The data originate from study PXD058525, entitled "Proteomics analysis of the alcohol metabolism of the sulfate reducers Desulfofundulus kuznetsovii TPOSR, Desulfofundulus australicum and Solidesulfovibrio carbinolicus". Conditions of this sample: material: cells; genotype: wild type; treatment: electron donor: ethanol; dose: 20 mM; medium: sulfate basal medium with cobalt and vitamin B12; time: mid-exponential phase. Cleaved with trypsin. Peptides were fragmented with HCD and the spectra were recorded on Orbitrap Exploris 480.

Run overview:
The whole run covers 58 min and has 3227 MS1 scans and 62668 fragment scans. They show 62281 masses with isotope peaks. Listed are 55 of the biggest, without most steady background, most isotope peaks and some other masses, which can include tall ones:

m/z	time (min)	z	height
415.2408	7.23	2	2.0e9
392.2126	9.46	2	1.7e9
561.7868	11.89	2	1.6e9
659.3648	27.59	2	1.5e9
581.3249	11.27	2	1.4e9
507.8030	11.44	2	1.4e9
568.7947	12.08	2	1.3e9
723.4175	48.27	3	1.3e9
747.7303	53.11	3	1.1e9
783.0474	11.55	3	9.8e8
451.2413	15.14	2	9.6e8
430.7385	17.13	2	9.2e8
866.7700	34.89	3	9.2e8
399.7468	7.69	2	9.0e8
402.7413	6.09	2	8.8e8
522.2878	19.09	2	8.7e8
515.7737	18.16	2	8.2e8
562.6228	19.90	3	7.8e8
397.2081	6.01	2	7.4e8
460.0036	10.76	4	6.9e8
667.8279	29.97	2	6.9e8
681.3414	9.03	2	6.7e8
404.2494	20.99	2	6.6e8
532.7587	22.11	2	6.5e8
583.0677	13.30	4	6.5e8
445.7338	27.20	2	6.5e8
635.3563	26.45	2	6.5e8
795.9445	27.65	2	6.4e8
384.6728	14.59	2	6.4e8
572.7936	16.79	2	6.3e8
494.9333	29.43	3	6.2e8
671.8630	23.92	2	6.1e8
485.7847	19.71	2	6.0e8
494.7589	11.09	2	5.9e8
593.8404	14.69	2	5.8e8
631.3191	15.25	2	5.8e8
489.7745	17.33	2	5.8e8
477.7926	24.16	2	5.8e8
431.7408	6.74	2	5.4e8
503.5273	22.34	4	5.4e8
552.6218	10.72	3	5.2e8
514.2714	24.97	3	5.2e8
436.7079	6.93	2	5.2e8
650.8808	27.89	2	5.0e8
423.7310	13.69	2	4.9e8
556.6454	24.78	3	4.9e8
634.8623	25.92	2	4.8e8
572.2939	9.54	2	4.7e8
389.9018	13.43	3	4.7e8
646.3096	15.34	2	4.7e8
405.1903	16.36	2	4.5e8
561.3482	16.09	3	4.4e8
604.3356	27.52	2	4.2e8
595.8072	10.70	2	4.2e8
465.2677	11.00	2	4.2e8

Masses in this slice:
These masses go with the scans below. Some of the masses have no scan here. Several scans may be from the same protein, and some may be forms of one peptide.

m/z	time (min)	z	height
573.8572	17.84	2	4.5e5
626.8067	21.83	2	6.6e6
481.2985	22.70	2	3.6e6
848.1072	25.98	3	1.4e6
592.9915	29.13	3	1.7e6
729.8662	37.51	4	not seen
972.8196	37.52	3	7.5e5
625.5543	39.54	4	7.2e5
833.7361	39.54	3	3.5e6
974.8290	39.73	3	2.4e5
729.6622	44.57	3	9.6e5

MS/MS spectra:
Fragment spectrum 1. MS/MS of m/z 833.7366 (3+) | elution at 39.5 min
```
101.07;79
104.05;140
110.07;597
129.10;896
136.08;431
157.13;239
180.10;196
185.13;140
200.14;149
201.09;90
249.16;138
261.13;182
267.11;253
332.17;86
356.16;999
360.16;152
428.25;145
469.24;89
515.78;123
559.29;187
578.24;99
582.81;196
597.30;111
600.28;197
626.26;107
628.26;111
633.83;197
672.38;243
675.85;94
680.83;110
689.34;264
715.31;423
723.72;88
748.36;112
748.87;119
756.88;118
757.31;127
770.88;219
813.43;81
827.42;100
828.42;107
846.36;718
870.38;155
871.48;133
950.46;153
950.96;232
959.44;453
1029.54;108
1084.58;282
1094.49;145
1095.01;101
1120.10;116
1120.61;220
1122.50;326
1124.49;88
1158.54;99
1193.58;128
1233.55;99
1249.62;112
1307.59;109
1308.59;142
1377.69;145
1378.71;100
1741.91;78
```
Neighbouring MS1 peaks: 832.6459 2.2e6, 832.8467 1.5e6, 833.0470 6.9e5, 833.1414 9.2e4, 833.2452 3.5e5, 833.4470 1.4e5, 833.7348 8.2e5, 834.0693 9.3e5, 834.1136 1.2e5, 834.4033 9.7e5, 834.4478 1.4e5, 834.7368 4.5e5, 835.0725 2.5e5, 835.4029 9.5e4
Interpretation: LAKDMLKNDYGQYLMDMIHEA, 99%
From: Glucose-1-phosphate thymidylyltransferase (rfbA, A0A4P6HIC6, Solidesulfovibrio carbinolicus)
Assigned peaks:
* 101.07 = imm(Q)
* 104.05 = imm(M)
* 110.07 = imm(H)
* 136.08 = imm(Y)
* 157.13 = a2
* 185.13 = b2
* 200.14 = int. AK
* 201.09 = y2-H2O
* 267.11 = int. HE
* 356.16 = y3
* 360.16 = int. DML
* 428.25 = b4
* 469.24 = y4
* 559.29 = b5
* 600.28 = y5
* 672.38 = b6
* 680.83 = b12-NH3²⁺
* 689.34 = b12²⁺
* 715.31 = y6
* 770.88 = b13²⁺
* 827.42 = b14²⁺
* 846.36 = y7
* 950.46 = b16²⁺
* 950.96 = b16²⁺ M+1
* 959.44 = y8
* 1029.54 = b9
* 1122.50 = y9
* 1233.55 = y10-NH3
* 1249.62 = b11
* 1307.59 = y11
* 1308.59 = y11 M+1
* 1377.69 = b12

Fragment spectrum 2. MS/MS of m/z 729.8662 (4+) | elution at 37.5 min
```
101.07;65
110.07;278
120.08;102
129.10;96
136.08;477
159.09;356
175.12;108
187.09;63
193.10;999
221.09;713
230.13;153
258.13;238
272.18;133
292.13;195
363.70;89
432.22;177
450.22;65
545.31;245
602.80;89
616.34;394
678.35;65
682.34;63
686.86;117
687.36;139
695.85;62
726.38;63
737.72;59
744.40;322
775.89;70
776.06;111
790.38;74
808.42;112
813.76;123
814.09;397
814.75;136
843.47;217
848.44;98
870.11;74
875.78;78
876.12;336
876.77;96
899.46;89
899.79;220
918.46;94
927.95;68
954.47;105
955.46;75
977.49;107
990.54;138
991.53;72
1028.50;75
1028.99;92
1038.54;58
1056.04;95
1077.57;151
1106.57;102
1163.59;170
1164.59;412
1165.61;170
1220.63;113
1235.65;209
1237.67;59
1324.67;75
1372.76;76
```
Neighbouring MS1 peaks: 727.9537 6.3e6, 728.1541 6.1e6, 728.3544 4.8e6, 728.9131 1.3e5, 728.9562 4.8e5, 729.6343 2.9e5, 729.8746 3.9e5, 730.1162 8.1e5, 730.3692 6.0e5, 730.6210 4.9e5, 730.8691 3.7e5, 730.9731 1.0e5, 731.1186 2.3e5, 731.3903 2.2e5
Interpretation: GYAWLDTGTHESLLHASSFVQAIQER, 99%
From: Glucose-1-phosphate thymidylyltransferase (rfbA, A0A4P6HIC6, Solidesulfovibrio carbinolicus)
Assigned peaks:
* 101.07 = imm(Q)
* 110.07 = imm(H)
* 120.08 = imm(F)
* 136.08 = imm(Y)
* 159.09 = imm(W)
* 175.12 = y1
* 193.10 = a2
* 221.09 = b2
* 230.13 = int. AW-CO
* 258.13 = int. AW
* 292.13 = b3
* 363.70 = y6-H2O²⁺
* 432.22 = y3
* 545.31 = y4
* 616.34 = y5
* 678.35 = y12-NH3²⁺
* 686.86 = y12²⁺
* 687.36 = y12²⁺ M+1
* 737.72 = y20³⁺
* 744.40 = y6
* 776.06 = y21³⁺
* 813.76 = y22³⁺
* 843.47 = y7
* 875.78 = y23³⁺
* 899.46 = y24³⁺
* 899.79 = y24³⁺ M+1
* 990.54 = y8
* 1077.57 = y9
* 1163.59 = y21²⁺
* 1164.59 = y10
* 1235.65 = y11

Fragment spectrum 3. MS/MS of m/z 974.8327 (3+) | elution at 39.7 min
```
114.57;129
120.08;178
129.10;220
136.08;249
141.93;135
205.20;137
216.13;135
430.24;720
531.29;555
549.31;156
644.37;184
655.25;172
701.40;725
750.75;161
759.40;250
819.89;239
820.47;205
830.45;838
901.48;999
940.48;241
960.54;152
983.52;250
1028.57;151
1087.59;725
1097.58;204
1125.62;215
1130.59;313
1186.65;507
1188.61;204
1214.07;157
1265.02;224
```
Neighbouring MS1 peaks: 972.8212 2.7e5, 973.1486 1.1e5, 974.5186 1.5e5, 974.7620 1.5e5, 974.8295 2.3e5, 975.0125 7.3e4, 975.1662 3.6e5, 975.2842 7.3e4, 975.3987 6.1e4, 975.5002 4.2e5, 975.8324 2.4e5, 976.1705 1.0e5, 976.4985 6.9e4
Interpretation: SKYAVTGLYFYDNDVVSVAEGLTPSAR, 99%
From: Glucose-1-phosphate thymidylyltransferase (rfbA, A0A4P6HIC6, Solidesulfovibrio carbinolicus)
Assigned peaks:
* 120.08 = imm(F)
* 136.08 = imm(Y)
* 216.13 = b2
* 430.24 = y4
* 531.29 = y5
* 549.31 = b5
* 644.37 = y6
* 701.40 = y7
* 820.47 = b8
* 830.45 = y8
* 901.48 = y9
* 983.52 = b9
* 1087.59 = y11
* 1130.59 = b10
* 1186.65 = y12

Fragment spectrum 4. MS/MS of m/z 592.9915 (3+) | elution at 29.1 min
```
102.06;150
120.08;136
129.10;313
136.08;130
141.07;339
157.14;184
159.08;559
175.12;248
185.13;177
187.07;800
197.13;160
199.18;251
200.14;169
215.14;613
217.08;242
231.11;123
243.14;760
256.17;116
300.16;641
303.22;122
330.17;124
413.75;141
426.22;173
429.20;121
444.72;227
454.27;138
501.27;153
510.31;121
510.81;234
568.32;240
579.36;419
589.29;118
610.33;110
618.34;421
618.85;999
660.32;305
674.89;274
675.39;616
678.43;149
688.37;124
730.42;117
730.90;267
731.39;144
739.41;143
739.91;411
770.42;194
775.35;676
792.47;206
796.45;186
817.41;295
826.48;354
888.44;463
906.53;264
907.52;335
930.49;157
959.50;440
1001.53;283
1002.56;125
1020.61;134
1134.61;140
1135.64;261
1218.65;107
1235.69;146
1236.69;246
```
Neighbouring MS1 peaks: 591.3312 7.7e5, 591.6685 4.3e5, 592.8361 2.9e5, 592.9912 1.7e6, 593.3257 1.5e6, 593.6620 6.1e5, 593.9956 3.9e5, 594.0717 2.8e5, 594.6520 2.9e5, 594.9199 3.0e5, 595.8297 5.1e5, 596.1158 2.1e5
Interpretation: GELEITDLNNVYLKR, 99%
From: Glucose-1-phosphate thymidylyltransferase (rfbA, A0A4P6HIC6, Solidesulfovibrio carbinolicus)
Assigned peaks:
* 102.06 = imm(E)
* 136.08 = imm(Y)
* 159.08 = a2
* 175.12 = y1
* 187.07 = b2
* 200.14 = y3-NH3²⁺
* 300.16 = b3
* 303.22 = y2
* 429.20 = b4
* 510.31 = y8²⁺
* 579.36 = y4
* 618.34 = y10²⁺
* 674.89 = y11²⁺
* 678.43 = y5
* 730.90 = y12-NH3²⁺
* 739.41 = y12²⁺
* 792.47 = y6
* 906.53 = y7
* 1002.56 = y8-NH3
* 1134.61 = y9
* 1218.65 = y10-NH3
* 1235.69 = y10

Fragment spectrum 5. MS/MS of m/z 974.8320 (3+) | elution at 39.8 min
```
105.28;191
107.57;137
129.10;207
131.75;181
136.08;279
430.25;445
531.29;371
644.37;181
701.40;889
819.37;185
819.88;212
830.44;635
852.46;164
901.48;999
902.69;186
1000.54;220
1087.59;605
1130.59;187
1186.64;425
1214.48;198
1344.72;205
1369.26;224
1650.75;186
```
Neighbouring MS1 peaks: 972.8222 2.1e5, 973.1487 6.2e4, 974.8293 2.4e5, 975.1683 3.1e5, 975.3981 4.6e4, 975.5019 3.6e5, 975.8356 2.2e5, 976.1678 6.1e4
The same precursor as scan 3 and at about the same time. The peaks in common include that scan's y4, y5, y6, y7, y8, y9, y11 and y12.
Interpretation: SKYAVTGLYFYDNDVVSVAEGLTPSAR, 90%
From: Glucose-1-phosphate thymidylyltransferase (rfbA, A0A4P6HIC6, Solidesulfovibrio carbinolicus)
Assigned peaks:
* 136.08 = imm(Y)
* 430.25 = y4
* 531.29 = y5
* 644.37 = y6
* 701.40 = y7
* 819.37 = b14²⁺
* 819.88 = b14²⁺ M+1
* 830.44 = y8
* 901.48 = y9
* 1000.54 = y10
* 1087.59 = y11
* 1130.59 = b10
* 1186.64 = y12

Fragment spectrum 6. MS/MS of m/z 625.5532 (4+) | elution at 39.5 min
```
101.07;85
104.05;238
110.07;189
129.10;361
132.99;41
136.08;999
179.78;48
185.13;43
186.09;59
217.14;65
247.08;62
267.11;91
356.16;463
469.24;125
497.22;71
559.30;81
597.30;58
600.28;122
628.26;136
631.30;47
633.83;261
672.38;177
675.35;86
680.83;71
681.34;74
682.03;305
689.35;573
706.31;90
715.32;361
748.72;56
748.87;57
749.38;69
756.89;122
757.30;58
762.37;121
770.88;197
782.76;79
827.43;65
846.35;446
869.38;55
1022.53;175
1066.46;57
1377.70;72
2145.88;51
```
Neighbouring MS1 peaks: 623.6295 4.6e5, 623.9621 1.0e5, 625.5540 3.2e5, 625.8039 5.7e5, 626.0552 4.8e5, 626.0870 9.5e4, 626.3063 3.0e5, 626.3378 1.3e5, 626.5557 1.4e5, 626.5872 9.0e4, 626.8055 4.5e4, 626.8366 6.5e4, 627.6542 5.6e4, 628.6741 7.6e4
Same neutral mass as scan 1, in a different charge state and at about the same time. Recurring here: scan 1's b12²⁺, b13²⁺, b14²⁺, y3, y4, y5, y6 and y7.
Interpretation: LAKDMLKNDYGQYLMDMIHEA, 99%
From: Glucose-1-phosphate thymidylyltransferase (rfbA, A0A4P6HIC6, Solidesulfovibrio carbinolicus)
Assigned peaks:
* 101.07 = imm(Q)
* 104.05 = imm(M)
* 110.07 = imm(H)
* 136.08 = imm(Y)
* 185.13 = b2
* 186.09 = int. GQ
* 247.08 = int. DM
* 267.11 = int. HE
* 356.16 = y3
* 469.24 = y4
* 497.22 = int. DMIH
* 559.30 = b5
* 600.28 = y5
* 672.38 = b6
* 680.83 = b12-NH3²⁺
* 681.34 = b12-NH3²⁺ M+1
* 689.35 = b12²⁺
* 715.32 = y6
* 762.37 = b13-NH3²⁺
* 770.88 = b13²⁺
* 827.43 = b14²⁺
* 846.35 = y7
* 1377.70 = b12

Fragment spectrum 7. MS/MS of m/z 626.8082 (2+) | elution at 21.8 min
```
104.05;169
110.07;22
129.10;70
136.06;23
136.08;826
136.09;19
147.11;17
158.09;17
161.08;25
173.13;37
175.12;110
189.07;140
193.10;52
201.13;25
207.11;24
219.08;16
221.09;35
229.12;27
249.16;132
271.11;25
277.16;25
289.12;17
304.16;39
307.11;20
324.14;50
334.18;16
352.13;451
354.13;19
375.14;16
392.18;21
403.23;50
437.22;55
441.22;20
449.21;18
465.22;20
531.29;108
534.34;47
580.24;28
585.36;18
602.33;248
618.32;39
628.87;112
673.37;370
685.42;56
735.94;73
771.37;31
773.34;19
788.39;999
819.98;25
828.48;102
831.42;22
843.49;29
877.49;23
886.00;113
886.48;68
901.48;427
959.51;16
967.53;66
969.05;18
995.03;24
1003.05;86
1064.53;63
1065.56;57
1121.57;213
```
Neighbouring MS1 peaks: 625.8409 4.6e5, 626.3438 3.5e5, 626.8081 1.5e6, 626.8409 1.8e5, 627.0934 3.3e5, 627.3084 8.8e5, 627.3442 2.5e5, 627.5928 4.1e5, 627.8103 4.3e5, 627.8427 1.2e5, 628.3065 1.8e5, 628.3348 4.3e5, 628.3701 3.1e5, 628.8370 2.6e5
Interpretation: MGYIDAAQVER, 99%
From: Glucose-1-phosphate thymidylyltransferase (rfbA, A0A4P6HIC6, Solidesulfovibrio carbinolicus)
Assigned peaks:
* 104.05 = imm(M)
* 136.08 = imm(Y)
* 158.09 = y1-NH3
* 161.08 = a2
* 175.12 = y1
* 189.07 = b2
* 193.10 = int. GY-CO
* 201.13 = int. ID-CO
* 221.09 = int. GY
* 229.12 = int. ID
* 249.16 = int. YI-CO
* 277.16 = int. YI
* 304.16 = y2
* 324.14 = a3
* 334.18 = int. GYI
* 352.13 = b3
* 403.23 = y3
* 437.22 = a4
* 465.22 = b4
* 531.29 = y4
* 580.24 = b5
* 602.33 = y5
* 673.37 = y6
* 771.37 = y7-NH3
* 788.39 = y7
* 901.48 = y8
* 1064.53 = y9
* 1121.57 = y10

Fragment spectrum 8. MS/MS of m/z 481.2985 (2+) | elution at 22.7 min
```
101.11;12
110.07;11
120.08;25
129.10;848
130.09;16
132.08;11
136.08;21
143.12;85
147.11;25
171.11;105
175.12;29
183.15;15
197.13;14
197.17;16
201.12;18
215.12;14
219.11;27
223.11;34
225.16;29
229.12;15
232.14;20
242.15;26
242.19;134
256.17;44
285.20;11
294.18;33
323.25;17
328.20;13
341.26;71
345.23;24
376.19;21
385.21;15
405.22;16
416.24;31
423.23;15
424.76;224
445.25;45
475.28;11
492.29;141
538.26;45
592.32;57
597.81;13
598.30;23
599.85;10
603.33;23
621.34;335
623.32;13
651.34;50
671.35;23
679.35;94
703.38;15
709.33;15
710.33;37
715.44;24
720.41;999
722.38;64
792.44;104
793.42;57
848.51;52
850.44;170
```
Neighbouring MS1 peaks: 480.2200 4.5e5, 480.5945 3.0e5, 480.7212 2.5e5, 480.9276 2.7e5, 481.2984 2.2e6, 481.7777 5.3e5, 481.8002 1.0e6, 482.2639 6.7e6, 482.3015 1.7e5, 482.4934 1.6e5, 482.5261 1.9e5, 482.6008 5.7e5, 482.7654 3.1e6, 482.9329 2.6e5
Interpretation: LKVEFLGR, 99%
From: Glucose-1-phosphate thymidylyltransferase (rfbA, A0A4P6HIC6, Solidesulfovibrio carbinolicus)
Assigned peaks:
* 101.11 = imm(K)
* 120.08 = imm(F)
* 175.12 = y1
* 201.12 = int. VE-CO
* 215.12 = y2-NH3
* 225.16 = b2-NH3
* 229.12 = int. VE
* 232.14 = y2
* 242.19 = b2
* 323.25 = b3-H2O
* 328.20 = y3-NH3
* 341.26 = b3
* 345.23 = y3
* 376.19 = int. VEF
* 416.24 = y7-NH3²⁺
* 424.76 = y7²⁺
* 492.29 = y4
* 603.33 = y5-H2O
* 621.34 = y5
* 703.38 = y6-NH3
* 720.41 = y6
* 848.51 = y7
Likely also present: LGAAIDEFK [z=2] - y1 147.11, b2 171.11, b3 242.15, y2 294.18, y3 423.23, y4 538.26, y5 651.34, y6 722.38, y7 793.42, y8 850.44

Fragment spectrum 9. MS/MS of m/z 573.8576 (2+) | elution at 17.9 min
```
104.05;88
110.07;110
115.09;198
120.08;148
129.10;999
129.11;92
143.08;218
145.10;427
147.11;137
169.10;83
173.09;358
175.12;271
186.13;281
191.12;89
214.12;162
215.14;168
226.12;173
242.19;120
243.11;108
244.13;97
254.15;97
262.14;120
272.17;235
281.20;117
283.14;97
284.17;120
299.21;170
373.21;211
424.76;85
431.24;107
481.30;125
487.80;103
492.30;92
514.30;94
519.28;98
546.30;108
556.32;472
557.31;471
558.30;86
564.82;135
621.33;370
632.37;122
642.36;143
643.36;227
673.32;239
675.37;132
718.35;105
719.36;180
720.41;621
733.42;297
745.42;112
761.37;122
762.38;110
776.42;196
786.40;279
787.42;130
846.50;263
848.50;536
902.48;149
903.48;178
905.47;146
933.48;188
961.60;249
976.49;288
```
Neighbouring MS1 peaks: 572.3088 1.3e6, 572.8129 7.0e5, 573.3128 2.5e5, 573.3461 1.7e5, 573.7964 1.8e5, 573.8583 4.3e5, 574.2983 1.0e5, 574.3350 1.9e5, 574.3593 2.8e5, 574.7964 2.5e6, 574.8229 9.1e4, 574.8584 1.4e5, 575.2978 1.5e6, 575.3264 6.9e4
Against scan 8, this peptide measures about 185.12 Da heavier. Recurring here: that scan's y1, y4, y5, y6, y7 and y7²⁺.
Interpretation: GKLKVEFLGR, 99%
From: Glucose-1-phosphate thymidylyltransferase (rfbA, A0A4P6HIC6, Solidesulfovibrio carbinolicus)
Assigned peaks:
* 120.08 = imm(F)
* 129.11 = imm(R)
* 169.10 = b2-NH3
* 175.12 = y1
* 186.13 = b2
* 281.20 = b3-H2O
* 299.21 = b3
* 424.76 = y7²⁺
* 481.30 = y8²⁺
* 492.30 = y4
* 621.33 = y5
* 720.41 = y6
* 848.50 = y7
* 961.60 = y8
Likely also present: TAAETMIFHK [z=2] - y1 147.11, b2 173.09, b3 244.13, y2 284.17, y3 431.24, y5 675.37, y6 776.42, y7 905.47, y8 976.49

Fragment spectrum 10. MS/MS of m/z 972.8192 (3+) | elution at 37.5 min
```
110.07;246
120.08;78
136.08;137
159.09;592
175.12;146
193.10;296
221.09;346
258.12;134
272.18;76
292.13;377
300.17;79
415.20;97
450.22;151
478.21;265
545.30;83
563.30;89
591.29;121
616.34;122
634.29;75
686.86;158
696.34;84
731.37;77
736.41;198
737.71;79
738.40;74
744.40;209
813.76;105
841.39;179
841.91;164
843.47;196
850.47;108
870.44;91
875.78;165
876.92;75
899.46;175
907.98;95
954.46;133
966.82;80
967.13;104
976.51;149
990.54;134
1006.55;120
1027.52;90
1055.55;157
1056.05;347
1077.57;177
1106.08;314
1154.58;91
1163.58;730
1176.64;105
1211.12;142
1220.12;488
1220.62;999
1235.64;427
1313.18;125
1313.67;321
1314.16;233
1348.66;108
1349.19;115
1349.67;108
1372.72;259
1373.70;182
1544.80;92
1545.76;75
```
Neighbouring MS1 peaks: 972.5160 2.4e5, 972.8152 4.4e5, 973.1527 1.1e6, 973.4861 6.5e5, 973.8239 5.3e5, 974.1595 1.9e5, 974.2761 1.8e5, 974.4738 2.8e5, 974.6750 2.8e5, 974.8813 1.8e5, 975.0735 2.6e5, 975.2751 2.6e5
The same neutral mass as scan 2, at another charge and at about the same time. The peaks in common include that scan's y6, y7, y8, y9, y11, y12²⁺, y21²⁺ and y23³⁺.
Interpretation: GYAWLDTGTHESLLHASSFVQAIQER, 99%
From: Glucose-1-phosphate thymidylyltransferase (rfbA, A0A4P6HIC6, Solidesulfovibrio carbinolicus)
Assigned peaks:
* 110.07 = imm(H)
* 120.08 = imm(F)
* 136.08 = imm(Y)
* 159.09 = imm(W)
* 175.12 = y1
* 193.10 = a2
* 221.09 = b2
* 258.12 = int. AW
* 272.18 = int. WL-CO
* 292.13 = b3
* 300.17 = int. WL
* 415.20 = y3-NH3
* 450.22 = a4
* 478.21 = b4
* 545.30 = y4
* 563.30 = a5
* 591.29 = b5
* 616.34 = y5
* 686.86 = y12²⁺
* 744.40 = y6
* 841.39 = b15²⁺
* 843.47 = y7
* 875.78 = y23³⁺
* 876.92 = b16²⁺
* 899.46 = y16-NH3²⁺
* 907.98 = y16²⁺
* 966.82 = parent-H2O³⁺
* 967.13 = parent-NH3³⁺
* 976.51 = y17²⁺
* 990.54 = y8
* 1055.55 = y19²⁺
* 1056.05 = y19²⁺ M+1
* 1077.57 = y9
* 1106.08 = y20²⁺
* 1154.58 = y21-H2O²⁺
* 1163.58 = y21²⁺
* 1211.12 = y22-H2O²⁺
* 1220.12 = y22²⁺
* 1220.62 = y22²⁺ M+1
* 1235.64 = y11
* 1348.66 = y24²⁺
* 1372.72 = y12

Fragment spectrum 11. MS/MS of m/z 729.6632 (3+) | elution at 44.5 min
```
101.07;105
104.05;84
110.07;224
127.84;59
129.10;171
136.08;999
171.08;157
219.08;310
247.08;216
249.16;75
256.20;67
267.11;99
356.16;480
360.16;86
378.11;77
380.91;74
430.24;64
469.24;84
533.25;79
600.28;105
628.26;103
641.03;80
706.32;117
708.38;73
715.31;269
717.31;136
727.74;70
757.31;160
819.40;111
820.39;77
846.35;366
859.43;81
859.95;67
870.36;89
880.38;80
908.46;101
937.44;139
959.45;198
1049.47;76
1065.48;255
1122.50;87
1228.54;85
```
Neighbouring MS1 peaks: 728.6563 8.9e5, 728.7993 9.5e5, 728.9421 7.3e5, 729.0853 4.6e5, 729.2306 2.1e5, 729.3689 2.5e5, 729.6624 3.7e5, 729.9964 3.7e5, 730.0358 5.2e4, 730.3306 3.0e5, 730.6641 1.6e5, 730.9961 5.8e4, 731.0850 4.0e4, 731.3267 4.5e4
Compared with scan 6, the neutral mass is about 312.22 Da lighter. The peaks in common include scan 6's y3, y4, y5, y6 and y7. Shifted by that mass, divided by the ion's charge: that scan's b5 to 247.08 (b2 here), b6 to 360.16 (b3 here), b12 to 1065.48 (b9 here), b12²⁺ to 533.25 (b9²⁺ here).
Interpretation: DMLKNDYGQYLMDMIHEA, 99%
From: Glucose-1-phosphate thymidylyltransferase (rfbA, A0A4P6HIC6, Solidesulfovibrio carbinolicus)
Assigned peaks:
* 101.07 = imm(Q)
* 104.05 = imm(M)
* 110.07 = imm(H)
* 136.08 = imm(Y)
* 219.08 = a2
* 247.08 = b2
* 267.11 = int. HE
* 356.16 = y3
* 360.16 = b3
* 469.24 = y4
* 533.25 = b9²⁺
* 600.28 = y5
* 715.31 = y6
* 717.31 = b6
* 846.35 = y7
* 880.38 = b7
* 959.45 = y8
* 1049.47 = b17²⁺
* 1065.48 = b9
* 1122.50 = y9
* 1228.54 = b10

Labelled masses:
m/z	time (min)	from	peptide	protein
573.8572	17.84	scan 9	GKLKVEFLGR	rfbA
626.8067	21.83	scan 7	MGYIDAAQVER	rfbA
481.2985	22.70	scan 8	LKVEFLGR	rfbA
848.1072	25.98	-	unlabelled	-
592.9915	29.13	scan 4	GELEITDLNNVYLKR	rfbA
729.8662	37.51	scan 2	GYAWLDTGTHESLLHASSFVQAIQER	rfbA
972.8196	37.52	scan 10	GYAWLDTGTHESLLHASSFVQAIQER	rfbA
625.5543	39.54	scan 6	LAKDMLKNDYGQYLMDMIHEA	rfbA
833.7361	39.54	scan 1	LAKDMLKNDYGQYLMDMIHEA	rfbA
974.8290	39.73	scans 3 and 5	SKYAVTGLYFYDNDVVSVAEGLTPSAR	rfbA
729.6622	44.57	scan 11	DMLKNDYGQYLMDMIHEA	rfbA

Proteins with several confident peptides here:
- Scans 1, 2, 3, 4, 5, 6, 7, 8, 9, 10 and 11: 8 peptides of Glucose-1-phosphate thymidylyltransferase (rfbA, A0A4P6HIC6, Solidesulfovibrio carbinolicus). These scans cover residues 166-243 and 258-289 of its 289 residues.